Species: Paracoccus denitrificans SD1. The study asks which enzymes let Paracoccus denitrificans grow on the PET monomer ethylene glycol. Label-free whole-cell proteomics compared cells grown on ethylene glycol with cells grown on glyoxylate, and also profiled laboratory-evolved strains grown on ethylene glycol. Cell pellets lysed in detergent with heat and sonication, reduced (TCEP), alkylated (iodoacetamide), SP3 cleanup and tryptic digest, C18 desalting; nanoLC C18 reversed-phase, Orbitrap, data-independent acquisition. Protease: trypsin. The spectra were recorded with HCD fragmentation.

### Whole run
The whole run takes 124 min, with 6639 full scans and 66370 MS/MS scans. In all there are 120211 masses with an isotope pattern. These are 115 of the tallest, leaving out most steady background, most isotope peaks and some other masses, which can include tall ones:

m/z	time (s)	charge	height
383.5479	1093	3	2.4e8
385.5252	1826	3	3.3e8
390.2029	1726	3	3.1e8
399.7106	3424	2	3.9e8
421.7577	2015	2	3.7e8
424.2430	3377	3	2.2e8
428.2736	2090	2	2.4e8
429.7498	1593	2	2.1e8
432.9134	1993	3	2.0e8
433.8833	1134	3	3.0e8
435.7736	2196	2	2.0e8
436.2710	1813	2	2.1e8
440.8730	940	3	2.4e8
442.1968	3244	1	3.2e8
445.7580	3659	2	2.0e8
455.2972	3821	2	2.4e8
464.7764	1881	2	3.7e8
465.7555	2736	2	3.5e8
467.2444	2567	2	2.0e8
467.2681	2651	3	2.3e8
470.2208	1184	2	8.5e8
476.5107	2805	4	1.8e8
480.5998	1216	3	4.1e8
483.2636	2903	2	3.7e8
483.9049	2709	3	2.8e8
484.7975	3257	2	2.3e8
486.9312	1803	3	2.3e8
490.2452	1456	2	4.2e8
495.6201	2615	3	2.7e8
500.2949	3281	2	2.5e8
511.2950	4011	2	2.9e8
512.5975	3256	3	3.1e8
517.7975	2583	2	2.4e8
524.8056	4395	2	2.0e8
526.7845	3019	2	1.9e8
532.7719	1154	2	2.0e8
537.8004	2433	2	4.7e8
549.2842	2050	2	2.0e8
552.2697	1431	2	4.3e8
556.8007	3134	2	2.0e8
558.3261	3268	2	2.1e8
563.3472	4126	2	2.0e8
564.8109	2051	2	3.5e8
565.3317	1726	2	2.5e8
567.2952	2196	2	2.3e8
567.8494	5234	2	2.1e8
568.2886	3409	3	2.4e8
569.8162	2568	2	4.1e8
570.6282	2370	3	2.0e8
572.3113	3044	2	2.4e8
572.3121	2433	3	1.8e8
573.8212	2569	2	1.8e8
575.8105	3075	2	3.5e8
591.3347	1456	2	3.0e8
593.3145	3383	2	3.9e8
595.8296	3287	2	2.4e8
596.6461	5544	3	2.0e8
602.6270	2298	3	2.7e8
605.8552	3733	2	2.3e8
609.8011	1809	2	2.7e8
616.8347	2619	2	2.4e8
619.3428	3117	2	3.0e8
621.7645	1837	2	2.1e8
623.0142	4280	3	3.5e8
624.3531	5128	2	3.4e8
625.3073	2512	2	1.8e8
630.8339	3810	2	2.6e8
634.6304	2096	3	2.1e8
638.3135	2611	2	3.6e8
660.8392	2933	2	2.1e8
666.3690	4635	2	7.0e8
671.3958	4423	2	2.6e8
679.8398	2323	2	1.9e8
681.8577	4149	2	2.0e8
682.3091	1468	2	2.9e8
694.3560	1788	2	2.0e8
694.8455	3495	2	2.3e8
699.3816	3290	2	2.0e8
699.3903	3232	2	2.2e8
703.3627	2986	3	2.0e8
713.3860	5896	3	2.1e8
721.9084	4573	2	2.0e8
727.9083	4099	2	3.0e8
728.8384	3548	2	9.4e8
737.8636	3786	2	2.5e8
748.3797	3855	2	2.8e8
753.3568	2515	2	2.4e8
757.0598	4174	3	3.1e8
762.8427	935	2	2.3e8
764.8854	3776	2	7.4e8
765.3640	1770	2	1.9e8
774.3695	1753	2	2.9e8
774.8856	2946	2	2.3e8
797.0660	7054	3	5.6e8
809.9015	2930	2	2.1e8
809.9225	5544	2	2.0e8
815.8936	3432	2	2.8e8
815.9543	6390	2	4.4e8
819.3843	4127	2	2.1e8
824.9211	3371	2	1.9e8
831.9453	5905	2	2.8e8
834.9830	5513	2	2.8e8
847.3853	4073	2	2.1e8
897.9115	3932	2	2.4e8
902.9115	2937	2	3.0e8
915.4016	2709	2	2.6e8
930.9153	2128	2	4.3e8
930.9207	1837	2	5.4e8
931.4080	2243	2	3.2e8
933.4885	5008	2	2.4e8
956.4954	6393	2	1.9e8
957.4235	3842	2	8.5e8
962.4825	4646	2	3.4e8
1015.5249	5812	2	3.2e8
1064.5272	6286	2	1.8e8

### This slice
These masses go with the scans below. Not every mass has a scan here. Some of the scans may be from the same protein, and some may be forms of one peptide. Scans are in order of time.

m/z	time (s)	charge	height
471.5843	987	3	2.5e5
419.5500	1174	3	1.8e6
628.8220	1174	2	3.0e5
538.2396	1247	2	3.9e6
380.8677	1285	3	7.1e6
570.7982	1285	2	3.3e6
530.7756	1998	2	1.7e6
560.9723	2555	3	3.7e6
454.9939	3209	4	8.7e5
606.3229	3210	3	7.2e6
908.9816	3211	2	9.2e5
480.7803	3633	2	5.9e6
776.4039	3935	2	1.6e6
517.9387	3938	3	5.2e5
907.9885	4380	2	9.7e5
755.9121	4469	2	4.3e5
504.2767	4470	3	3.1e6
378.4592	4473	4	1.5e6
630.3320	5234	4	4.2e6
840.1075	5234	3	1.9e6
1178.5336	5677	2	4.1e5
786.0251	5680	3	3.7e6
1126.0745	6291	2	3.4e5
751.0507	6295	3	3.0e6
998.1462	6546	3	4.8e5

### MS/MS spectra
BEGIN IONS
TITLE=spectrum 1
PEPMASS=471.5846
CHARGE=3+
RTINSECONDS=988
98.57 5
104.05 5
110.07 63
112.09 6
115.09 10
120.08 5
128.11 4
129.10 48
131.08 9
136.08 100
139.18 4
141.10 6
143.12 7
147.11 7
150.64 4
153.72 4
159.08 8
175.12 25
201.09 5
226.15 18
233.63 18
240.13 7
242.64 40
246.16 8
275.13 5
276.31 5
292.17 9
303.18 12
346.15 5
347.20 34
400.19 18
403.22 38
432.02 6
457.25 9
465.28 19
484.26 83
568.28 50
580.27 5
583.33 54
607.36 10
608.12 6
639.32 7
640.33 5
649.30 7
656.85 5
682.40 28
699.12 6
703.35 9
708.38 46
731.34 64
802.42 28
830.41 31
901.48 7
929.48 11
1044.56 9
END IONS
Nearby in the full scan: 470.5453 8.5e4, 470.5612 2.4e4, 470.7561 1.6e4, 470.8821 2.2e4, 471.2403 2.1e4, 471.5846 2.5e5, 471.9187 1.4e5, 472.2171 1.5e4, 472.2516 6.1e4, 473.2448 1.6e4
Candidates, best first:
1. RNEPAYVVHTAR (confident)
Peak identities: 175.12 is y_1; 246.16 is y_2; 347.20 is y_3; 484.26 is y_4; 242.64 is y_4^2+; 583.33 is y_5; 292.17 is y_5^2+; 682.40 is y_6; 400.19 is b_3; 568.28 is b_5; 731.34 is b_6; 830.41 is b_7; 929.48 is b_8; 233.63 is y_4-18^2+; 703.35 is a_6; 802.42 is a_7; 901.48 is a_8; 110.07 is immonium H; 112.09 is immonium R-17; 136.08 is immonium Y

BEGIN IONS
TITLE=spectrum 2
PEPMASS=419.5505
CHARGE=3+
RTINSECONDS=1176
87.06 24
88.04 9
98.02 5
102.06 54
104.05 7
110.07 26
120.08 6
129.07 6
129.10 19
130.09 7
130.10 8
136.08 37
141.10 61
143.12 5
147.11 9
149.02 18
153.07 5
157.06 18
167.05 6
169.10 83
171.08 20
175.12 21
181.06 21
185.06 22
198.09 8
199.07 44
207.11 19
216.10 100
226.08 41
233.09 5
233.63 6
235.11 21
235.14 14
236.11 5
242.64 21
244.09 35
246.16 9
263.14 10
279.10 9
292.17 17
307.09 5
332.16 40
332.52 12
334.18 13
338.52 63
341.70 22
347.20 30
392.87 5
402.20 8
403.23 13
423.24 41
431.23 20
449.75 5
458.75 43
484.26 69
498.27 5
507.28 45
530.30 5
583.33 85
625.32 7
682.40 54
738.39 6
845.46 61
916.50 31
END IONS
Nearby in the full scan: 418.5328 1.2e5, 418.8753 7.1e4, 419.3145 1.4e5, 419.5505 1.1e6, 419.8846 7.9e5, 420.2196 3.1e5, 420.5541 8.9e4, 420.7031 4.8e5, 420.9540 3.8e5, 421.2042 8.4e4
Compared with scan 1, this peptide measures about 156.10 Da lighter. Recurring here: scan 1's y_1, y_2, y_3, y_4, y_4^2+, y_5, y_5^2+ and y_6. Shifted by that mass: scan 1's b_3 to 244.09 (b_2 here).
Candidates, best first:
1. NEPAYVVHTAR (confident)
Peak identities: 175.12 is y_1; 246.16 is y_2; 347.20 is y_3; 484.26 is y_4; 242.64 is y_4^2+; 583.33 is y_5; 292.17 is y_5^2+; 682.40 is y_6; 341.70 is y_6^2+; 845.46 is y_7; 423.24 is y_7^2+; 916.50 is y_8; 458.75 is y_8^2+; 507.28 is y_9^2+; 338.52 is y_9^3+; 244.09 is b_2; 233.63 is y_4-18^2+; 449.75 is y_8-18^2+; 498.27 is y_9-18^2+; 226.08 is b_2-18; 87.06 is a_1; 216.10 is a_2; 141.10 is internal PA-28; 169.10 is internal PA; 207.11 is internal AY-28; 235.11 is internal AY; 235.14 is internal YV-28; 263.14 is internal YV; 332.16 is internal PAY; 334.18 is internal AYV; 431.23 is internal PAYV; 530.30 is internal PAYVV; 102.06 is immonium E; 110.07 is immonium H; 136.08 is immonium Y

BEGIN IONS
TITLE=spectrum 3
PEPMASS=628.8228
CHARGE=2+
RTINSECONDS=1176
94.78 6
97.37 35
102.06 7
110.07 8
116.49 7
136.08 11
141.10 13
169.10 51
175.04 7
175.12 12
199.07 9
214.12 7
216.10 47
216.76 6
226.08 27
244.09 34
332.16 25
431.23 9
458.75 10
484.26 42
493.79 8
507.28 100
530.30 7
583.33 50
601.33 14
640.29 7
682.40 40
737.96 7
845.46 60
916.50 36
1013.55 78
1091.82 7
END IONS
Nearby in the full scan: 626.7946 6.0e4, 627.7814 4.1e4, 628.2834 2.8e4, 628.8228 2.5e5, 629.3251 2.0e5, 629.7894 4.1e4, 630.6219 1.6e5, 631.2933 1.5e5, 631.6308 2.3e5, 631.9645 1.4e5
Same neutral mass as scan 2, at another charge and at about the same time. Recurring here: that scan's y_1, y_4, y_5, y_6, y_7, y_8, y_8^2+ and y_9^2+.
Candidates, best first:
1. NEPAYVVHTAR (confident)
Peak identities: 175.12 is y_1; 484.26 is y_4; 583.33 is y_5; 682.40 is y_6; 845.46 is y_7; 916.50 is y_8; 458.75 is y_8^2+; 1013.55 is y_9; 507.28 is y_9^2+; 244.09 is b_2; 226.08 is b_2-18; 216.10 is a_2; 141.10 is internal PA-28; 169.10 is internal PA; 332.16 is internal PAY; 431.23 is internal PAYV; 530.30 is internal PAYVV; 102.06 is immonium E; 110.07 is immonium H; 136.08 is immonium Y

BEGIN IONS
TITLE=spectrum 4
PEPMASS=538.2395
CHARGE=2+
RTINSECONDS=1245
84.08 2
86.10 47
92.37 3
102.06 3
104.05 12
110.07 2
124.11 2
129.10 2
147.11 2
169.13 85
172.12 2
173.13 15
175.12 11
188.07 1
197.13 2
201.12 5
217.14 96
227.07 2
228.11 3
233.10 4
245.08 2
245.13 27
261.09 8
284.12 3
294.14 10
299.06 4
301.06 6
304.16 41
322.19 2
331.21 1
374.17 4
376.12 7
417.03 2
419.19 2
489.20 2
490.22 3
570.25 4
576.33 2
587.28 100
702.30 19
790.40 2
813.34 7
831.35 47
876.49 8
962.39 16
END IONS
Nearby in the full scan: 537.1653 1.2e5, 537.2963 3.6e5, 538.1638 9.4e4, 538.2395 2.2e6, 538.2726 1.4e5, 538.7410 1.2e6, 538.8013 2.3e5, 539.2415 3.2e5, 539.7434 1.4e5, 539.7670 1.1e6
Candidates, best first:
1. LMEDPADER (confident)
Peak identities: 175.12 is y_1; 304.16 is y_2; 419.19 is y_3; 490.22 is y_4; 587.28 is y_5; 294.14 is y_5^2+; 702.30 is y_6; 831.35 is y_7; 962.39 is y_8; 245.13 is b_2; 374.17 is b_3; 489.20 is b_4; 570.25 is y_5-17; 813.34 is y_7-18; 217.14 is a_2; 227.07 is internal ED-18; 233.10 is internal ME-28; 245.08 is internal ED; 261.09 is internal ME; 284.12 is internal DPA; 376.12 is internal MED; 86.10 is immonium L/I; 102.06 is immonium E; 104.05 is immonium M

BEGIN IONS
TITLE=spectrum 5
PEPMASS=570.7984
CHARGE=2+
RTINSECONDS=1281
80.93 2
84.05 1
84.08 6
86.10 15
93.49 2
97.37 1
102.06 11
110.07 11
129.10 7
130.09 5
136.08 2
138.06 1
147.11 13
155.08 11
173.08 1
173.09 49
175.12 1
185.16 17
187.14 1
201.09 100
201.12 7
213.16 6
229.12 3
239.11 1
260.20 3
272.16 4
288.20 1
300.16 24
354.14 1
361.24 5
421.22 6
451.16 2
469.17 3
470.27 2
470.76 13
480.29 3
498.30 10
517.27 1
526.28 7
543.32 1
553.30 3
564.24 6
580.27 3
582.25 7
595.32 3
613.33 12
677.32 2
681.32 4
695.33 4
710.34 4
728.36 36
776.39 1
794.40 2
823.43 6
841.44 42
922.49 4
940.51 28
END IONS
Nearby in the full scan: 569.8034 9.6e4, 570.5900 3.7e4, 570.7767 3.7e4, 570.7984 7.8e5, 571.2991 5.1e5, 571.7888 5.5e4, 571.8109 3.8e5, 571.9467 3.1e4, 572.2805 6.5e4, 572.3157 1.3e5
Candidates, best first:
1. AEVIDDHTIK (confident)
Peak identities: 147.11 is y_1; 260.20 is y_2; 361.24 is y_3; 498.30 is y_4; 613.33 is y_5; 728.36 is y_6; 841.44 is y_7; 421.22 is y_7^2+; 940.51 is y_8; 470.76 is y_8^2+; 201.09 is b_2; 300.16 is b_3; 129.10 is y_1-18; 130.09 is y_1-17; 480.29 is y_4-18; 595.32 is y_5-18; 710.34 is y_6-18; 823.43 is y_7-18; 922.49 is y_8-18; 526.28 is y_9-18^2+; 173.09 is a_2; 272.16 is a_3; 185.16 is internal VI-28; 201.12 is internal EV-28; 213.16 is internal VI; 229.12 is internal EV; 239.11 is internal HT; 354.14 is internal DHT; 469.17 is internal DDHT; 84.05 is immonium E-18; 84.08 is immonium K-17; 86.10 is immonium L/I; 102.06 is immonium E; 110.07 is immonium H

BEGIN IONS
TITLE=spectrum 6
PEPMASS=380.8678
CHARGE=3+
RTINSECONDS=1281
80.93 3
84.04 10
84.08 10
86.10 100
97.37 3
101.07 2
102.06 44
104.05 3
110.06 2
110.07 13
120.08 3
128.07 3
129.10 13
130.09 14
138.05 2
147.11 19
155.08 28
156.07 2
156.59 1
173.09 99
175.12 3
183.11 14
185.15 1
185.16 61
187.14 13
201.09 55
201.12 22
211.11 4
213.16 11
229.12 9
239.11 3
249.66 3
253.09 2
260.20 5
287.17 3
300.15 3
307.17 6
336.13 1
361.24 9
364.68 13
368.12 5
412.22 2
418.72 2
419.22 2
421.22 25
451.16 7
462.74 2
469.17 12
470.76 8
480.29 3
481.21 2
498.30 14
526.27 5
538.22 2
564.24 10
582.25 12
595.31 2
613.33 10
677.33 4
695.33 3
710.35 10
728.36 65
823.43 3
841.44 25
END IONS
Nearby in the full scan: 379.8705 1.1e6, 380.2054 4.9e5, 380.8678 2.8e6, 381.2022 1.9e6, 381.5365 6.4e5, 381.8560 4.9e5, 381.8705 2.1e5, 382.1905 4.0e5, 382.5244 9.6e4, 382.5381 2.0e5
The same neutral mass as scan 5, at another charge and at about the same time. Shared peaks include that scan's y_2, y_3, y_4, y_5, y_6, y_7, y_7^2+ and y_8^2+.
Candidates, best first:
1. AEVIDDHTIK (confident)
Peak identities: 147.11 is y_1; 260.20 is y_2; 361.24 is y_3; 498.30 is y_4; 249.66 is y_4^2+; 613.33 is y_5; 307.17 is y_5^2+; 728.36 is y_6; 364.68 is y_6^2+; 841.44 is y_7; 421.22 is y_7^2+; 470.76 is y_8^2+; 201.09 is b_2; 300.15 is b_3; 129.10 is y_1-18; 130.09 is y_1-17; 480.29 is y_4-18; 595.31 is y_5-18; 710.35 is y_6-18; 823.43 is y_7-18; 412.22 is y_7-18^2+; 526.27 is y_9-18^2+; 173.09 is a_2; 185.16 is internal VI-28; 201.12 is internal EV-28; 211.11 is internal EV-18; 213.16 is internal VI; 229.12 is internal EV; 239.11 is internal HT; 253.09 is internal DH; 368.12 is internal DDH; 469.17 is internal DDHT; 481.21 is internal IDDH; 84.04 is immonium E-18; 84.08 is immonium K-17; 86.10 is immonium L/I; 102.06 is immonium E; 110.07 is immonium H

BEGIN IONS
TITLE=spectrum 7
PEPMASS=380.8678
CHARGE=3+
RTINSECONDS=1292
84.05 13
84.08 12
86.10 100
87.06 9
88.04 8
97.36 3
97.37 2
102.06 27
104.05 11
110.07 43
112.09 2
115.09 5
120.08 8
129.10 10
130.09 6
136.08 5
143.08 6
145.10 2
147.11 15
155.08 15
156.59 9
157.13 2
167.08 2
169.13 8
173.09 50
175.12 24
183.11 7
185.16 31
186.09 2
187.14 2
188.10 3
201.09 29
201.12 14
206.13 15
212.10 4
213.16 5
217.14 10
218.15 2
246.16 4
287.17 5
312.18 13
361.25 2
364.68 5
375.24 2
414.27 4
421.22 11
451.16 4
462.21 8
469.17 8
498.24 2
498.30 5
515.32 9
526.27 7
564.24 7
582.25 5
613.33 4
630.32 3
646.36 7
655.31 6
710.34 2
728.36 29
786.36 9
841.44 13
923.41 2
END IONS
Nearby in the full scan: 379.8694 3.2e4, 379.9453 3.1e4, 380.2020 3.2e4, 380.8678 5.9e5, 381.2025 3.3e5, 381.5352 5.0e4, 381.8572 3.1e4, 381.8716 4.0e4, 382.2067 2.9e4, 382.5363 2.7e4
Same precursor as scan 6 and at about the same time. Shared peaks include that scan's y_1, y_3, y_4, y_5, y_6, y_6^2+, y_7 and y_7^2+.
Candidates, best first:
1. AEVIDDHTIK (confident)
Peak identities: 147.11 is y_1; 361.25 is y_3; 498.30 is y_4; 613.33 is y_5; 728.36 is y_6; 364.68 is y_6^2+; 841.44 is y_7; 421.22 is y_7^2+; 201.09 is b_2; 129.10 is y_1-18; 130.09 is y_1-17; 710.34 is y_6-18; 526.27 is y_9-18^2+; 173.09 is a_2; 185.16 is internal VI-28; 213.16 is internal VI; 469.17 is internal DDHT; 84.05 is immonium E-18; 84.08 is immonium K-17; 86.10 is immonium L/I; 88.04 is immonium D; 102.06 is immonium E; 110.07 is immonium H

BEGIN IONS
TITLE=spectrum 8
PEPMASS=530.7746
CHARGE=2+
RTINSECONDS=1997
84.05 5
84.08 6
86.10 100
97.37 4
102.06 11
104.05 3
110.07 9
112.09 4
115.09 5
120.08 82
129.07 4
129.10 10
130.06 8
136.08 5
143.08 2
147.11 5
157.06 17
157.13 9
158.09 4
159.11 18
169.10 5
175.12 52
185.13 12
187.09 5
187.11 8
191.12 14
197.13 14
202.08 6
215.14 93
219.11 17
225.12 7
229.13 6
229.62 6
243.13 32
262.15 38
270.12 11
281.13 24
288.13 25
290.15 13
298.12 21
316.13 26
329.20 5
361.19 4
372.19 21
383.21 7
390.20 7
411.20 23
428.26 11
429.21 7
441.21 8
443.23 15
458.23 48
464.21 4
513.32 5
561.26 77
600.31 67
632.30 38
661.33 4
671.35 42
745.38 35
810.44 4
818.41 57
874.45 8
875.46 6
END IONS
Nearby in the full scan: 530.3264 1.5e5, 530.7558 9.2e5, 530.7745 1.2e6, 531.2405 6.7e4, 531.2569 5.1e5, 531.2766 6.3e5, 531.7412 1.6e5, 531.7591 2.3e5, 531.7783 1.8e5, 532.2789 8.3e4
Candidates, best first:
1. EIFAAAPADR (confident)
Peak identities: 175.12 is y_1; 290.15 is y_2; 361.19 is y_3; 458.23 is y_4; 600.31 is y_6; 671.35 is y_7; 818.41 is y_8; 243.13 is b_2; 390.20 is b_3; 158.09 is y_1-17; 441.21 is y_4-17; 225.12 is b_2-18; 372.19 is b_3-18; 443.23 is b_4-18; 102.06 is a_1; 215.14 is a_2; 115.09 is internal AA-28; 143.08 is internal AA; 169.10 is internal AP; 191.12 is internal FA-28; 219.11 is internal FA; 84.05 is immonium E-18; 86.10 is immonium L/I; 112.09 is immonium R-17; 120.08 is immonium F
Another precursor seems to contribute: EWLAPSDSR, charge 2, m/z 530.76; its peaks: 262.15 is y_2; 316.13 is b_2; 429.21 is b_3; 464.21 is y_4; 561.26 is y_5; 632.30 is y_6; 745.38 is y_7

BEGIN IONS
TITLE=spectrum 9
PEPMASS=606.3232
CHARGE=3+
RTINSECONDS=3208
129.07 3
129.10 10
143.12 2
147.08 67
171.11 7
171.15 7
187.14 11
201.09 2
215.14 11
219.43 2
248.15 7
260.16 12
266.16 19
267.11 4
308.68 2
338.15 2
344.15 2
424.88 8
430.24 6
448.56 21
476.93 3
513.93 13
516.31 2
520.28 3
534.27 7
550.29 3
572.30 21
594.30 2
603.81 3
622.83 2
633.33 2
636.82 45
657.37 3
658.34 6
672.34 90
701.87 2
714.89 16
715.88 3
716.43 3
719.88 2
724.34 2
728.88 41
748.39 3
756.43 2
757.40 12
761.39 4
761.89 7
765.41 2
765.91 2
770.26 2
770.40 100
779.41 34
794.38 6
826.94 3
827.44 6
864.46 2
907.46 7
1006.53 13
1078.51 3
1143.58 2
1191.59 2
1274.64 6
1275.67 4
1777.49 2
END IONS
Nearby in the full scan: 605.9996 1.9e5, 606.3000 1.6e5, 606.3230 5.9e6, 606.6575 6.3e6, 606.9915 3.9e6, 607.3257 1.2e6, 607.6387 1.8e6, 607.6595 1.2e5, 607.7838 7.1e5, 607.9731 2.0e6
Candidates, best first:
1. HKAEQEALVHEAITIGA (confident)
Peak identities: 147.08 is y_2; 260.16 is y_3; 266.16 is b_2; 594.30 is b_5; 794.38 is b_7; 907.46 is b_8; 1006.53 is b_9; 1143.58 is b_10; 572.30 is b_10^2+; 636.82 is b_11^2+; 672.34 is b_12^2+; 728.88 is b_13^2+; 779.41 is b_14^2+; 864.46 is b_16^2+; 129.07 is y_2-18; 248.15 is b_2-18; 719.88 is b_13-18^2+; 770.40 is b_14-18^2+; 826.94 is b_15-18^2+; 827.44 is b_15-17^2+; 143.12 is internal IG-28; 171.11 is internal IG; 187.14 is internal IT-28; 201.09 is internal AE; 215.14 is internal IT; 267.11 is internal HE; 338.15 is internal HEA

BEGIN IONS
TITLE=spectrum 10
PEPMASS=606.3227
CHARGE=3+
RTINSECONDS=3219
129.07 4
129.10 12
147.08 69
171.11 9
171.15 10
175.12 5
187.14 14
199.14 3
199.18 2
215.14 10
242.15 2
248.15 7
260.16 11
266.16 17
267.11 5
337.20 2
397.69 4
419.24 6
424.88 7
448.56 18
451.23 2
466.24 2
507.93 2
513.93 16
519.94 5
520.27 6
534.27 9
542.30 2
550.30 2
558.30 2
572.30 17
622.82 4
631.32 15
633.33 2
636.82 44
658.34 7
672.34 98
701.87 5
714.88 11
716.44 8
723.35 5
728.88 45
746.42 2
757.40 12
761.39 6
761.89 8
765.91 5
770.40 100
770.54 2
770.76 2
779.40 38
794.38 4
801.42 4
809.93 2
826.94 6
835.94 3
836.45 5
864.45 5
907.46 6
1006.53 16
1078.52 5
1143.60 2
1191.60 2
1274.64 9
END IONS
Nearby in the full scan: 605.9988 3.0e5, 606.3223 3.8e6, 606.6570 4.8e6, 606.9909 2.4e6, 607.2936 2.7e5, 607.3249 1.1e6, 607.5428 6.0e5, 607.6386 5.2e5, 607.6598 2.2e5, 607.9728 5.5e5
Same precursor as scan 9 and at about the same time. The peaks in common include that scan's b_10^2+, b_11^2+, b_12^2+, b_13^2+, b_14^2+, b_16^2+, y_2 and y_3.
Candidates, best first:
1. HKAEQEALVHEAITIGA (confident)
Peak identities: 147.08 is y_2; 260.16 is y_3; 266.16 is b_2; 337.20 is b_3; 466.24 is b_4; 723.35 is b_6; 794.38 is b_7; 397.69 is b_7^2+; 907.46 is b_8; 1006.53 is b_9; 1143.60 is b_10; 572.30 is b_10^2+; 636.82 is b_11^2+; 672.34 is b_12^2+; 728.88 is b_13^2+; 779.40 is b_14^2+; 835.94 is b_15^2+; 864.45 is b_16^2+; 129.07 is y_2-18; 242.15 is y_3-18; 248.15 is b_2-18; 770.40 is b_14-18^2+; 826.94 is b_15-18^2+; 171.11 is internal IG; 187.14 is internal IT-28; 215.14 is internal IT; 267.11 is internal HE; 451.23 is internal HEAI

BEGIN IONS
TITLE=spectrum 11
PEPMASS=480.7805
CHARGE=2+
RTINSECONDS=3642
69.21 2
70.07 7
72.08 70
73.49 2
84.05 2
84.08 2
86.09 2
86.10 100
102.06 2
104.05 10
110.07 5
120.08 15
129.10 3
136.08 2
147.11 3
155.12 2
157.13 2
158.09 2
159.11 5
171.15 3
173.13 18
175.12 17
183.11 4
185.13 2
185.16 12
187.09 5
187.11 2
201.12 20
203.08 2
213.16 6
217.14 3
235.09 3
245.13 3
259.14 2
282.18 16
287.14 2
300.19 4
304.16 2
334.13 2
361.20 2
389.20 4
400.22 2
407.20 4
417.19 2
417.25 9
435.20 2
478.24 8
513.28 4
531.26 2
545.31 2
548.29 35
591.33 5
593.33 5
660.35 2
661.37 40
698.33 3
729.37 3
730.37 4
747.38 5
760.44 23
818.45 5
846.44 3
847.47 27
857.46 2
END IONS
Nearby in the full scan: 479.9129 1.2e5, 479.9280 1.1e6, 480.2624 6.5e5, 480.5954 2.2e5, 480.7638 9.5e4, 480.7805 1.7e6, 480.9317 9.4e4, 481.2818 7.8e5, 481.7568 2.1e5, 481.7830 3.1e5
Candidates, best first:
1. LSVIMLER (confident)
Peak identities: 175.12 is y_1; 304.16 is y_2; 417.25 is y_3; 548.29 is y_4; 661.37 is y_5; 760.44 is y_6; 847.47 is y_7; 201.12 is b_2; 300.19 is b_3; 158.09 is y_1-17; 287.14 is y_2-17; 400.22 is y_3-17; 531.26 is y_4-17; 183.11 is b_2-18; 282.18 is b_3-18; 173.13 is a_2; 159.11 is internal SV-28; 185.16 is internal VI-28; 187.11 is internal SV; 213.16 is internal VI; 217.14 is internal IM-28; 245.13 is internal IM; 72.08 is immonium V; 84.05 is immonium E-18; 86.10 is immonium L/I; 102.06 is immonium E; 104.05 is immonium M
Another precursor seems to contribute: RVEGAFSVIAMTR, charge 3, m/z 479.59; its peaks: 407.20 is y_3; 478.24 is y_4; 513.28 is b_5; 591.33 is y_5; 660.35 is b_6; 747.38 is b_7; 846.44 is b_8

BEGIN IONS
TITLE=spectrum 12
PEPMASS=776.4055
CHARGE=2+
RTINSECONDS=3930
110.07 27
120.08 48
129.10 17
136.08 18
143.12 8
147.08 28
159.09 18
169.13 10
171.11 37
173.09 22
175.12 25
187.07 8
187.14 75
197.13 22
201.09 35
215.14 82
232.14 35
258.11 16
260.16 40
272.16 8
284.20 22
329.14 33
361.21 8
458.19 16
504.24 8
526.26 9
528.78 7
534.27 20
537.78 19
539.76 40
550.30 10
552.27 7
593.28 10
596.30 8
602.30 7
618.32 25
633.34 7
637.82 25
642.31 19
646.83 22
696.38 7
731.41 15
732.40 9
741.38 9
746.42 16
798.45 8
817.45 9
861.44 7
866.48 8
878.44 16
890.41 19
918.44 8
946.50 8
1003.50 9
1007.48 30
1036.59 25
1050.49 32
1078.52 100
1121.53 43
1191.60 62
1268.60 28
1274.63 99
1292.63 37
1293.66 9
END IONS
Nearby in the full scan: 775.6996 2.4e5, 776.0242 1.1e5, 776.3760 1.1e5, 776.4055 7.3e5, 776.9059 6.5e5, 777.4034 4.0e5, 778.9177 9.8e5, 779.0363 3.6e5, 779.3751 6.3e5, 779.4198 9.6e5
Relative to scan 10, this peptide measures about 265.15 Da lighter. Shared peaks include scan 10's y_2 and y_3. Shifted by that mass: that scan's b_4 to 201.09 (b_2 here), b_6 to 458.19 (b_4 here), b_8 to 642.31 (b_6 here), b_9 to 741.38 (b_7 here), b_10 to 878.44 (b_8 here).
Candidates, best first:
1. AEQEALVHEAITIGA (confident)
Peak identities: 147.08 is y_2; 260.16 is y_3; 361.21 is y_4; 201.09 is b_2; 329.14 is b_3; 458.19 is b_4; 642.31 is b_6; 741.38 is b_7; 878.44 is b_8; 1007.48 is b_9; 504.24 is b_9^2+; 1078.52 is b_10; 539.76 is b_10^2+; 1191.60 is b_11; 596.30 is b_11^2+; 646.83 is b_12^2+; 1274.63 is b_12-18; 637.82 is b_12-18^2+; 173.09 is a_2; 143.12 is internal IG-28; 171.11 is internal IG; 187.14 is internal IT-28; 197.13 is internal IT-18; 215.14 is internal IT; 258.11 is internal EQ; 272.16 is internal TIG; 284.20 is internal ALV; 110.07 is immonium H

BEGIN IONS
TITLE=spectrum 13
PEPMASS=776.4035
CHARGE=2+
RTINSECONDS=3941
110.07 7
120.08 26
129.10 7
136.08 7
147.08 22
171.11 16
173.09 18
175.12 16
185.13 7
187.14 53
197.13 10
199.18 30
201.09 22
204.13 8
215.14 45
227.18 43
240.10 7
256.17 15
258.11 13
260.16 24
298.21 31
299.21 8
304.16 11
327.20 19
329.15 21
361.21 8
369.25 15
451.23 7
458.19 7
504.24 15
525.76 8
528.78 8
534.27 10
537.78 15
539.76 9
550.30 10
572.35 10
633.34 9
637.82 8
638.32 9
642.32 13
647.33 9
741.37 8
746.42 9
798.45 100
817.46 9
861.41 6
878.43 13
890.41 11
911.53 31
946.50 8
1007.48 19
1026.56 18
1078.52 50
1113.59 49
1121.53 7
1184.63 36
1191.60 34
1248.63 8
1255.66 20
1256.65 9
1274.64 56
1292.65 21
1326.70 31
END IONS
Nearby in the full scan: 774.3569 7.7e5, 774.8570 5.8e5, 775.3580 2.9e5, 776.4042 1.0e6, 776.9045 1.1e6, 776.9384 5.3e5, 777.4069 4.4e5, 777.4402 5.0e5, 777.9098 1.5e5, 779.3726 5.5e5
Same precursor as scan 12 and at about the same time. Recurring here: scan 12's b_9, b_9^2+, b_10, b_10^2+, b_11, y_2, y_3 and y_4.
Candidates, best first:
1. AEQEALVHEAITIGA (confident)
Peak identities: 147.08 is y_2; 260.16 is y_3; 361.21 is y_4; 201.09 is b_2; 329.15 is b_3; 458.19 is b_4; 741.37 is b_7; 878.43 is b_8; 1007.48 is b_9; 504.24 is b_9^2+; 1078.52 is b_10; 539.76 is b_10^2+; 1191.60 is b_11; 1292.65 is b_12; 861.41 is b_8-17; 1274.64 is b_12-18; 637.82 is b_12-18^2+; 638.32 is b_12-17^2+; 173.09 is a_2; 451.23 is internal HEAI; 110.07 is immonium H

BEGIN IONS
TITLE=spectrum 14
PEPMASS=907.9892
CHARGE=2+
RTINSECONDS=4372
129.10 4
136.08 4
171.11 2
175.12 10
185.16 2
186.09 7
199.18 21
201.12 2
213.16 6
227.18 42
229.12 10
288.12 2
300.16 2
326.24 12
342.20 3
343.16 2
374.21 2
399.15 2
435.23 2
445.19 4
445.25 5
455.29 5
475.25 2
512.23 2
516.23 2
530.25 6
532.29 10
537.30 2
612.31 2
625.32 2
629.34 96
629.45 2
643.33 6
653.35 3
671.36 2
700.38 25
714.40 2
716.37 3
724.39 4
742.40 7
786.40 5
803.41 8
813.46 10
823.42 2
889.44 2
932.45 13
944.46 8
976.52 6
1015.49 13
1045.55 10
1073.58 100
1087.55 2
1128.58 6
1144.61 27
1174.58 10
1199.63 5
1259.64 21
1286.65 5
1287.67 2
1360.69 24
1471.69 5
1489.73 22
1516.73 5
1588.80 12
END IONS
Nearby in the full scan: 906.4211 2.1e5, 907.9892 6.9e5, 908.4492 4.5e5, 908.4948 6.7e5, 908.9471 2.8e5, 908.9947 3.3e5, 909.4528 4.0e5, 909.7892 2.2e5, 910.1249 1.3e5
Candidates, best first:
1. ILVETDAPYLAPPPYR (confident)
Peak identities: 175.12 is y_1; 435.23 is y_3; 532.29 is y_4; 629.34 is y_5; 700.38 is y_6; 813.46 is y_7; 976.52 is y_8; 1073.58 is y_9; 1144.61 is y_10; 1259.64 is y_11; 1360.69 is y_12; 1489.73 is y_13; 1588.80 is y_14; 227.18 is b_2; 326.24 is b_3; 455.29 is b_4; 671.36 is b_6; 742.40 is b_7; 612.31 is y_5-17; 786.40 is y_14-17^2+; 653.35 is b_6-18; 724.39 is b_7-18; 199.18 is a_2; 714.40 is a_7; 185.16 is internal LV-28; 201.12 is internal VE-28; 213.16 is internal LV; 229.12 is internal VE; 288.12 is internal TDA; 342.20 is internal LVE; 374.21 is internal PYL; 445.19 is internal VETD; 445.25 is internal APYL; 136.08 is immonium Y

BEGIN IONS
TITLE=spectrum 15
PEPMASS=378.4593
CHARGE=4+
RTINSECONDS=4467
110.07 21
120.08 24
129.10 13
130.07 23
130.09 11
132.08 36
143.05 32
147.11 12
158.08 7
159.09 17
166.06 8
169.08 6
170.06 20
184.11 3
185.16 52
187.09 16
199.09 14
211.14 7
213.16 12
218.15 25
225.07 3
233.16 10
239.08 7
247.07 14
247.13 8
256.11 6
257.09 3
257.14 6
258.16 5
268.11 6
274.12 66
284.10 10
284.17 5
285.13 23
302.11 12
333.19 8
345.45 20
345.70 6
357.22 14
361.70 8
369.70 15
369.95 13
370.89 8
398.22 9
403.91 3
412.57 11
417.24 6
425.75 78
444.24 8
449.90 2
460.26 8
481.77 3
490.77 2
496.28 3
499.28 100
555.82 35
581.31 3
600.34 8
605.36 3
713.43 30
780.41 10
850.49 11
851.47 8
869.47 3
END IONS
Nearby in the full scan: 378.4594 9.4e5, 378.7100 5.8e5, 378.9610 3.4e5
Candidates, best first:
1. DWVIFHLRPEAK (confident)
Peak identities: 147.11 is y_1; 218.15 is y_2; 444.24 is y_4; 600.34 is y_5; 713.43 is y_6; 357.22 is y_6^2+; 850.49 is y_7; 425.75 is y_7^2+; 284.17 is y_7^3+; 499.28 is y_8^2+; 333.19 is y_8^3+; 555.82 is y_9^2+; 370.89 is y_9^3+; 605.36 is y_10^2+; 403.91 is y_10^3+; 302.11 is b_2; 129.10 is y_1-18; 130.09 is y_1-17; 417.24 is y_7-17^2+; 284.10 is b_2-18; 274.12 is a_2; 185.16 is internal VI-28; 213.16 is internal VI; 257.14 is internal FH-28; 285.13 is internal FH; 398.22 is internal IFH; 496.28 is internal LRPE; 110.07 is immonium H; 120.08 is immonium F; 159.09 is immonium W

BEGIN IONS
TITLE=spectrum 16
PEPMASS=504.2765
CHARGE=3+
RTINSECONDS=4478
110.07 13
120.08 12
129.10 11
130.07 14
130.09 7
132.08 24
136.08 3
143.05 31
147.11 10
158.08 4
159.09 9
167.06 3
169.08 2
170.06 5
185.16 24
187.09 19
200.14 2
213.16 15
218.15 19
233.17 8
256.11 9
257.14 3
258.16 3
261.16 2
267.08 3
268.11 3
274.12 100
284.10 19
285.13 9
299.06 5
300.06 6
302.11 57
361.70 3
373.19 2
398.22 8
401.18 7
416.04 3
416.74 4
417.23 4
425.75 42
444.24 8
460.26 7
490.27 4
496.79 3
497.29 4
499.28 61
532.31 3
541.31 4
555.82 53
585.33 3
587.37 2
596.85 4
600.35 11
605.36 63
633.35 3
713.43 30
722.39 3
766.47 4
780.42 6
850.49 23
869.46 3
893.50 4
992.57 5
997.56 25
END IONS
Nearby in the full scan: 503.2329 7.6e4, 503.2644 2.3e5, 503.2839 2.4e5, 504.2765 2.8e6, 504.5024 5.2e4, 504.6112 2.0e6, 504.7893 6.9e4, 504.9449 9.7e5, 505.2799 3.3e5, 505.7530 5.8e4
Same neutral mass as scan 15, at another charge and at about the same time. Recurring here: that scan's y_4, y_5, y_6, y_7, y_7^2+, y_8^2+, y_9^2+ and y_10^2+.
Candidates, best first:
1. DWVIFHLRPEAK (confident)
Peak identities: 147.11 is y_1; 218.15 is y_2; 444.24 is y_4; 600.35 is y_5; 713.43 is y_6; 850.49 is y_7; 425.75 is y_7^2+; 997.56 is y_8; 499.28 is y_8^2+; 555.82 is y_9^2+; 605.36 is y_10^2+; 302.11 is b_2; 401.18 is b_3; 129.10 is y_1-18; 130.09 is y_1-17; 200.14 is y_2-18; 416.74 is y_7-18^2+; 417.23 is y_7-17^2+; 490.27 is y_8-18^2+; 596.85 is y_10-17^2+; 284.10 is b_2-18; 274.12 is a_2; 373.19 is a_3; 185.16 is internal VI-28; 213.16 is internal VI; 233.17 is internal IF-28; 257.14 is internal FH-28; 261.16 is internal IF; 285.13 is internal FH; 398.22 is internal IFH; 497.29 is internal VIFH; 110.07 is immonium H; 120.08 is immonium F; 159.09 is immonium W

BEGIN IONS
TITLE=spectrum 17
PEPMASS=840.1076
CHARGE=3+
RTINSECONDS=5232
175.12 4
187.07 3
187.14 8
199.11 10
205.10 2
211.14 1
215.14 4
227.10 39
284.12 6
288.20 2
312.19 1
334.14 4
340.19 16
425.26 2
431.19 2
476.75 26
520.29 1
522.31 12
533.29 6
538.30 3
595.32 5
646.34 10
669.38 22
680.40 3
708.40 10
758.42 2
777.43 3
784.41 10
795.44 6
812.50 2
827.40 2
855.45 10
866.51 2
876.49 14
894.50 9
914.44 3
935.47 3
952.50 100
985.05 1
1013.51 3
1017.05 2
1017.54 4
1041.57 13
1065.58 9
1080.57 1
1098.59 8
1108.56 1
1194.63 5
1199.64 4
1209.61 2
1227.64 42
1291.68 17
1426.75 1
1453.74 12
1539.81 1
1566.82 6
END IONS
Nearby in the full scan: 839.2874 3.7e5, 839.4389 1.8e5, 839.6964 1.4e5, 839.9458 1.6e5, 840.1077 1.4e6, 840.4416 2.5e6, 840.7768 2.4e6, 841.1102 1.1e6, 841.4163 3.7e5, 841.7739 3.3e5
Candidates, best first:
1. TIVSHGISVFGEPELPADFPHLR (confident)
Peak identities: 175.12 is y_1; 288.20 is y_2; 425.26 is y_3; 522.31 is y_4; 669.38 is y_5; 784.41 is y_6; 855.45 is y_7; 952.50 is y_8; 476.75 is y_8^2+; 1065.58 is y_9; 533.29 is y_9^2+; 1194.63 is y_10; 1291.68 is y_11; 646.34 is y_11^2+; 215.14 is b_2; 538.30 is b_5; 595.32 is b_6; 708.40 is b_7; 795.44 is b_8; 894.50 is b_9; 1041.57 is b_10; 1098.59 is b_11; 1227.64 is b_12; 1453.74 is b_14; 1566.82 is b_15; 935.47 is y_8-17; 520.29 is b_5-18; 777.43 is b_8-18; 876.49 is b_9-18; 1080.57 is b_11-18; 187.14 is a_2; 866.51 is a_9; 1199.64 is a_12; 187.07 is internal GE; 199.11 is internal EP-28; 205.10 is internal FG; 211.14 is internal LP; 227.10 is internal EP; 284.12 is internal GEP; 334.14 is internal FGE; 340.19 is internal PEL; 431.19 is internal FGEP

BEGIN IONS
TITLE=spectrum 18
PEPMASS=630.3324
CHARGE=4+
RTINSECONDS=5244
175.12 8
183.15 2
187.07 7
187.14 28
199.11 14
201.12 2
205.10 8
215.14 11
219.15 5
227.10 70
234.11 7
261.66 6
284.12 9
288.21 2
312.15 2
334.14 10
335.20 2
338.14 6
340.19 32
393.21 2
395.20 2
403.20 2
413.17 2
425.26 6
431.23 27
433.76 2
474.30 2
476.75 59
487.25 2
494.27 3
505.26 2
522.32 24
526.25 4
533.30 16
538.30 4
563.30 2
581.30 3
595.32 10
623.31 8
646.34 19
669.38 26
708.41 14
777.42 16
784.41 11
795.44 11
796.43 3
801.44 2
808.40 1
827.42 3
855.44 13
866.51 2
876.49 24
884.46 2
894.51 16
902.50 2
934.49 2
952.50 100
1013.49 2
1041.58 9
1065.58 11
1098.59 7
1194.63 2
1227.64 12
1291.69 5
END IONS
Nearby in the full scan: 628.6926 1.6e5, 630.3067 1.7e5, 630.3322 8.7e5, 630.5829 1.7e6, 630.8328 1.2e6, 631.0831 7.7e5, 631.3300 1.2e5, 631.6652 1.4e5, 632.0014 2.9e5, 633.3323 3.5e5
Same neutral mass as scan 17, in a different charge state and at about the same time. The peaks in common include scan 17's y_7, y_8, y_8^2+, y_9, y_9^2+, y_10, y_11 and y_11^2+.
Candidates, best first:
1. TIVSHGISVFGEPELPADFPHLR (confident)
Peak identities: 175.12 is y_1; 288.21 is y_2; 425.26 is y_3; 522.32 is y_4; 261.66 is y_4^2+; 669.38 is y_5; 335.20 is y_5^2+; 784.41 is y_6; 855.44 is y_7; 952.50 is y_8; 476.75 is y_8^2+; 1065.58 is y_9; 533.30 is y_9^2+; 1194.63 is y_10; 1291.69 is y_11; 646.34 is y_11^2+; 431.23 is y_11^3+; 215.14 is b_2; 538.30 is b_5; 595.32 is b_6; 708.41 is b_7; 795.44 is b_8; 894.51 is b_9; 1041.58 is b_10; 1098.59 is b_11; 1227.64 is b_12; 934.49 is y_8-18; 777.42 is b_8-18; 876.49 is b_9-18; 187.14 is a_2; 866.51 is a_9; 187.07 is internal GE; 199.11 is internal EP-28; 201.12 is internal IS; 205.10 is internal FG; 227.10 is internal EP; 284.12 is internal GEP; 334.14 is internal FGE; 340.19 is internal PEL; 395.20 is internal SHGI; 413.17 is internal GEPE; 623.31 is internal PELPAD

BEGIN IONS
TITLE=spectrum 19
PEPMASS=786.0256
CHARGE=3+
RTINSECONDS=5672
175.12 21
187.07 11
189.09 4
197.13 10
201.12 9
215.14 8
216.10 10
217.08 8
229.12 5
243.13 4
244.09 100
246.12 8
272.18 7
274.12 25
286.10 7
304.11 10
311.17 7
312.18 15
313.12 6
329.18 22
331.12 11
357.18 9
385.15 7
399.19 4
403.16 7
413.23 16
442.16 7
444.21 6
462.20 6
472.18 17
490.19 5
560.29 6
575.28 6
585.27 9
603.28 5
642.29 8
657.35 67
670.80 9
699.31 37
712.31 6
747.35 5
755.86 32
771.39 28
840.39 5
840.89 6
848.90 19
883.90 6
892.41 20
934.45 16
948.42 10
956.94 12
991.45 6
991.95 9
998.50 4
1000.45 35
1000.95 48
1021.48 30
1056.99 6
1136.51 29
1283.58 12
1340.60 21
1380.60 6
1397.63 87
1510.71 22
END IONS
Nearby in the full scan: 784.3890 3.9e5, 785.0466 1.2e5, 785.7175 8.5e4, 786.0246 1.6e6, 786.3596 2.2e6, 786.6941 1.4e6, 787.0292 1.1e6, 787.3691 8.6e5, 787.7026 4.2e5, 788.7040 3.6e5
Candidates, best first:
1. GGEISESWLGGFDSYNPFTHR (confident)
Peak identities: 175.12 is y_1; 413.23 is y_3; 560.29 is y_4; 657.35 is y_5; 329.18 is y_5^2+; 771.39 is y_6; 934.45 is y_7; 1021.48 is y_8; 1136.51 is y_9; 1283.58 is y_10; 642.29 is y_10^2+; 1340.60 is y_11; 670.80 is y_11^2+; 1397.63 is y_12; 699.31 is y_12^2+; 1510.71 is y_13; 755.86 is y_13^2+; 848.90 is y_14^2+; 892.41 is y_15^2+; 956.94 is y_16^2+; 1000.45 is y_17^2+; 1056.99 is y_18^2+; 244.09 is b_3; 357.18 is b_4; 444.21 is b_5; 1380.60 is y_12-17; 747.35 is y_13-17^2+; 840.39 is y_14-17^2+; 883.90 is y_15-17^2+; 948.42 is y_16-17^2+; 991.45 is y_17-18^2+; 991.95 is y_17-17^2+; 216.10 is a_3; 187.07 is internal GE; 189.09 is internal SE-28; 201.12 is internal IS; 215.14 is internal EI-28; 217.08 is internal SE; 243.13 is internal EI; 246.12 is internal SW-28; 274.12 is internal SW; 286.10 is internal SES-18; 304.11 is internal SES; 385.15 is internal ESW-18; 403.16 is internal ESW; 462.20 is internal SYNP; 490.19 is internal SESW; 840.89 is y_14-17^2+ isotope; 1000.95 is y_17^2+ isotope

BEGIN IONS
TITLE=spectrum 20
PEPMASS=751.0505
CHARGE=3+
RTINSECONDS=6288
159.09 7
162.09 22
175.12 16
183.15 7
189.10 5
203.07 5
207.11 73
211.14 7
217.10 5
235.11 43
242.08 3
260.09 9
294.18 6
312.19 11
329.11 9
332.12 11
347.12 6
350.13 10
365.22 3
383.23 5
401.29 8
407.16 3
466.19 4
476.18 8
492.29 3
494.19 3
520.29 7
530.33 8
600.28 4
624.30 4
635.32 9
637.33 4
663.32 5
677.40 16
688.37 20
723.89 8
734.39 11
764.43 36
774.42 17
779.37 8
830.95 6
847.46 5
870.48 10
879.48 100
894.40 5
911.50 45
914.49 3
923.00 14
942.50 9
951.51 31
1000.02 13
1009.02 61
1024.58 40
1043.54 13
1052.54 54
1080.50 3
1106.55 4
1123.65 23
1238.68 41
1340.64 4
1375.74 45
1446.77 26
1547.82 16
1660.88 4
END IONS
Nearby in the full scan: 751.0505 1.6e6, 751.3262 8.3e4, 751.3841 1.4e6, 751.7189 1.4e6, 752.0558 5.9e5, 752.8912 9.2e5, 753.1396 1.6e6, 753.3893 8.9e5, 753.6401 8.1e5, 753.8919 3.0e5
Candidates, best first:
1. FSDGSPLTAHDVLFSFELLR (confident)
Peak identities: 175.12 is y_1; 401.29 is y_3; 530.33 is y_4; 677.40 is y_5; 764.43 is y_6; 911.50 is y_7; 1024.58 is y_8; 1123.65 is y_9; 1238.68 is y_10; 1375.74 is y_11; 688.37 is y_11^2+; 1446.77 is y_12; 723.89 is y_12^2+; 1547.82 is y_13; 774.42 is y_13^2+; 830.95 is y_14^2+; 879.48 is y_15^2+; 923.00 is y_16^2+; 951.51 is y_17^2+; 1009.02 is y_18^2+; 1052.54 is y_19^2+; 235.11 is b_2; 350.13 is b_3; 407.16 is b_4; 494.19 is b_5; 1340.64 is b_13; 870.48 is y_15-18^2+; 914.49 is y_16-17^2+; 942.50 is y_17-18^2+; 1000.02 is y_18-18^2+; 1043.54 is y_19-18^2+; 217.10 is b_2-18; 332.12 is b_3-18; 476.18 is b_5-18; 207.11 is a_2; 466.19 is a_5; 183.15 is internal PL-28; 203.07 is internal SD; 211.14 is internal PL; 242.08 is internal SDG-18; 260.09 is internal SDG; 294.18 is internal PLT-18; 312.19 is internal PLT; 347.12 is internal SDGS; 383.23 is internal PLTA; 520.29 is internal PLTAH; 635.32 is internal PLTAHD

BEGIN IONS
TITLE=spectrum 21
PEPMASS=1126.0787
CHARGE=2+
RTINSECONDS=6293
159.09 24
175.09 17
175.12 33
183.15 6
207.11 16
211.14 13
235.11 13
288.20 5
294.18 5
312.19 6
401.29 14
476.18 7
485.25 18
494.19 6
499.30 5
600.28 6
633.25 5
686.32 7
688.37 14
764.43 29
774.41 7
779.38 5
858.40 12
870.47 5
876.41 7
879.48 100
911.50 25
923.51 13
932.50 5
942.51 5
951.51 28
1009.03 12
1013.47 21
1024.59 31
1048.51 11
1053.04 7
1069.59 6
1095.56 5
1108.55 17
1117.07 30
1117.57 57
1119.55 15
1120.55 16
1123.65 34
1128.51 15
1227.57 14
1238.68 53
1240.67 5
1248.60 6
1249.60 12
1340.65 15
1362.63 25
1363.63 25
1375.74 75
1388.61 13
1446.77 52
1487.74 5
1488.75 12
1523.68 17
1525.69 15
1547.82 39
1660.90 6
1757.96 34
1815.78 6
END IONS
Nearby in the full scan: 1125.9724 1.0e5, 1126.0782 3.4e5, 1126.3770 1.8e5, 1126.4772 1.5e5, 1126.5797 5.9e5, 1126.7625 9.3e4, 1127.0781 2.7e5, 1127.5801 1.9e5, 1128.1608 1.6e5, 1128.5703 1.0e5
Same neutral mass as scan 20, in a different charge state and at about the same time. The peaks in common include scan 20's y_11, y_11^2+, y_12, y_13, y_13^2+, y_15^2+, y_17^2+ and y_18^2+.
Candidates, best first:
1. FSDGSPLTAHDVLFSFELLR (fairly confident)
Peak identities: 175.12 is y_1; 288.20 is y_2; 401.29 is y_3; 764.43 is y_6; 911.50 is y_7; 1024.59 is y_8; 1123.65 is y_9; 1238.68 is y_10; 1375.74 is y_11; 688.37 is y_11^2+; 1446.77 is y_12; 1547.82 is y_13; 774.41 is y_13^2+; 1660.90 is y_14; 1757.96 is y_15; 879.48 is y_15^2+; 951.51 is y_17^2+; 1009.03 is y_18^2+; 235.11 is b_2; 494.19 is b_5; 876.41 is b_9; 1013.47 is b_10; 1128.51 is b_11; 1227.57 is b_12; 1340.65 is b_13; 870.47 is y_15-18^2+; 942.51 is y_17-18^2+; 476.18 is b_5-18; 686.32 is b_7-18; 858.40 is b_9-18; 207.11 is a_2; 1117.07 is parent-18^2+; 1117.57 is parent-17^2+; 183.15 is internal PL-28; 211.14 is internal PL; 294.18 is internal PLT-18; 312.19 is internal PLT

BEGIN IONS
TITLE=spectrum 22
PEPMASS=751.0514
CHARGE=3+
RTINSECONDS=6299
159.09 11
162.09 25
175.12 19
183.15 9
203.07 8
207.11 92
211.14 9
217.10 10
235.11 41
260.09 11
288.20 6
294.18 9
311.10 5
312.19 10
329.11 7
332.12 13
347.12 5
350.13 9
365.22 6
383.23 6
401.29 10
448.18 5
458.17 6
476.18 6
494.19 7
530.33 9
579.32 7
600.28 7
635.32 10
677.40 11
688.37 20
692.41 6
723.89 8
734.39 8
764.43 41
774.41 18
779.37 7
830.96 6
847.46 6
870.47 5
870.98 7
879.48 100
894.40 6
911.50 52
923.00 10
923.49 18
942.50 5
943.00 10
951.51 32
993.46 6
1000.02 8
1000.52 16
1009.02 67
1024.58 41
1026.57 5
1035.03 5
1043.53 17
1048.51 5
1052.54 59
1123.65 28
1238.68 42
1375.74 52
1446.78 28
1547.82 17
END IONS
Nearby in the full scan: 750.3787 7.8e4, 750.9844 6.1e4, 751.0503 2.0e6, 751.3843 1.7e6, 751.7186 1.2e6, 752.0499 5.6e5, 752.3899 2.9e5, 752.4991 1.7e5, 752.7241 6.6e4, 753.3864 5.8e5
Same precursor as scan 20 and at about the same time. Shared peaks include that scan's y_13, y_13^2+, y_14^2+, y_15^2+, y_16^2+, y_17^2+, y_18^2+ and y_19^2+.
Candidates, best first:
1. FSDGSPLTAHDVLFSFELLR (confident)
Peak identities: 175.12 is y_1; 288.20 is y_2; 401.29 is y_3; 530.33 is y_4; 677.40 is y_5; 764.43 is y_6; 911.50 is y_7; 1024.58 is y_8; 1123.65 is y_9; 1238.68 is y_10; 1375.74 is y_11; 688.37 is y_11^2+; 1446.78 is y_12; 723.89 is y_12^2+; 1547.82 is y_13; 774.41 is y_13^2+; 830.96 is y_14^2+; 879.48 is y_15^2+; 923.00 is y_16^2+; 951.51 is y_17^2+; 1009.02 is y_18^2+; 1052.54 is y_19^2+; 235.11 is b_2; 350.13 is b_3; 494.19 is b_5; 870.47 is y_15-18^2+; 942.50 is y_17-18^2+; 943.00 is y_17-17^2+; 1000.02 is y_18-18^2+; 1043.53 is y_19-18^2+; 217.10 is b_2-18; 332.12 is b_3-18; 476.18 is b_5-18; 207.11 is a_2; 183.15 is internal PL-28; 203.07 is internal SD; 211.14 is internal PL; 260.09 is internal SDG; 294.18 is internal PLT-18; 312.19 is internal PLT; 347.12 is internal SDGS; 383.23 is internal PLTA; 635.32 is internal PLTAHD; 870.98 is y_15-18^2+ isotope; 923.49 is y_16^2+ isotope; 1000.52 is y_18-18^2+ isotope

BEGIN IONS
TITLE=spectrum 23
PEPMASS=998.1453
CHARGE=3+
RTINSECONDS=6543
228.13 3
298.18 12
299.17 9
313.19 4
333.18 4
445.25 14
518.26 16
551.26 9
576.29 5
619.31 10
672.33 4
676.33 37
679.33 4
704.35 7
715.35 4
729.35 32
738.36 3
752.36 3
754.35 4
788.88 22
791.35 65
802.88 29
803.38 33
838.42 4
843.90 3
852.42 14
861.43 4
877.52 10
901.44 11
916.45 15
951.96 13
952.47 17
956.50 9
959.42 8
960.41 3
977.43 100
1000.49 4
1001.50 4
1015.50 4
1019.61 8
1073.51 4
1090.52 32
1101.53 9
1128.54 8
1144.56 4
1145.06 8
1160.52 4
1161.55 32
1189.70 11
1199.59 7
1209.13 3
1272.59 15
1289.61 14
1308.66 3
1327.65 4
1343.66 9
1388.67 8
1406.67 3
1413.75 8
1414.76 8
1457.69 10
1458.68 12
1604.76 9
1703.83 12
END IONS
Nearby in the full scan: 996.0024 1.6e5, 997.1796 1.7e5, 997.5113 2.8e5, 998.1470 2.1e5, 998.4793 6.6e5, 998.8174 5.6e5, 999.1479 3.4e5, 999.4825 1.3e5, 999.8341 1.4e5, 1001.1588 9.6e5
Candidates, best first: not identified

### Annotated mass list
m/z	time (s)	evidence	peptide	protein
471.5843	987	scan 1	RNEPAYVVHTAR	Hydrolase, TatD family (A1B3Z4)
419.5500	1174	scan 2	NEPAYVVHTAR	Hydrolase, TatD family (A1B3Z4)
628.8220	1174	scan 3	NEPAYVVHTAR	Hydrolase, TatD family (A1B3Z4)
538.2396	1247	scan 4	LMEDPADER	Extracellular solute-binding protein, family 5 (A1B310)
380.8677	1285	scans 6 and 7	AEVIDDHTIK	Extracellular solute-binding protein, family 5 (A1B310)
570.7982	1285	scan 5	AEVIDDHTIK	Extracellular solute-binding protein, family 5 (A1B310)
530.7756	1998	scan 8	EIFAAAPADR	Hydrolase, TatD family (A1B3Z4)
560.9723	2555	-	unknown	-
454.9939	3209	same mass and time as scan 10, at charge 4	HKAEQEALVHEAITIGA	2-oxoglutarate dehydrogenase E1 component (A1AZH3)
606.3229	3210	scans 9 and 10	HKAEQEALVHEAITIGA	2-oxoglutarate dehydrogenase E1 component (A1AZH3)
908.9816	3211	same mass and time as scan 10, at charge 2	HKAEQEALVHEAITIGA	2-oxoglutarate dehydrogenase E1 component (A1AZH3)
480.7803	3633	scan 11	LSVIMLER	Extracellular solute-binding protein, family 5 (A1B310)
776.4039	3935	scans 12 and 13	AEQEALVHEAITIGA	2-oxoglutarate dehydrogenase E1 component (A1AZH3)
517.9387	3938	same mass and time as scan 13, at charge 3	AEQEALVHEAITIGA	2-oxoglutarate dehydrogenase E1 component (A1AZH3)
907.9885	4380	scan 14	ILVETDAPYLAPPPYR	Hydrolase, TatD family (A1B3Z4)
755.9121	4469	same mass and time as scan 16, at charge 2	DWVIFHLRPEAK	Extracellular solute-binding protein, family 5 (A1B310)
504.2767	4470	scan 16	DWVIFHLRPEAK	Extracellular solute-binding protein, family 5 (A1B310)
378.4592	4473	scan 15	DWVIFHLRPEAK	Extracellular solute-binding protein, family 5 (A1B310)
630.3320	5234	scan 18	TIVSHGISVFGEPELPADFPHLR	Extracellular solute-binding protein, family 5 (A1B310)
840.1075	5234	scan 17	TIVSHGISVFGEPELPADFPHLR	Extracellular solute-binding protein, family 5 (A1B310)
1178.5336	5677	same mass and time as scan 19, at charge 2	GGEISESWLGGFDSYNPFTHR	Extracellular solute-binding protein, family 5 (A1B310)
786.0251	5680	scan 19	GGEISESWLGGFDSYNPFTHR	Extracellular solute-binding protein, family 5 (A1B310)
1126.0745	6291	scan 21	FSDGSPLTAHDVLFSFELLR	Extracellular solute-binding protein, family 5 (A1B310)
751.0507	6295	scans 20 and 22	FSDGSPLTAHDVLFSFELLR	Extracellular solute-binding protein, family 5 (A1B310)
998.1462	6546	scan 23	unknown	-

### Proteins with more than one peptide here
- Scans 1, 2, 3, 8 and 14: 4 peptides of Hydrolase, TatD family (Pden_2146, A1B3Z4). These scans cover residues 196-221 and 224-235 of its 265 residues.
- Scans 4, 5, 6, 7, 11, 15, 16, 17, 18, 19, 20, 21 and 22: 7 peptides of Extracellular solute-binding protein, family 5 (Pden_1807, A1B310). These scans cover residues 77-99, 108-128, 134-150, 168-199 and 217-226 of its 665 residues.
- Scans 9, 10, 12 and 13: 2 peptides of 2-oxoglutarate dehydrogenase E1 component (Pden_0555, A1AZH3). These scans cover residues 972-988 of its 988 residues.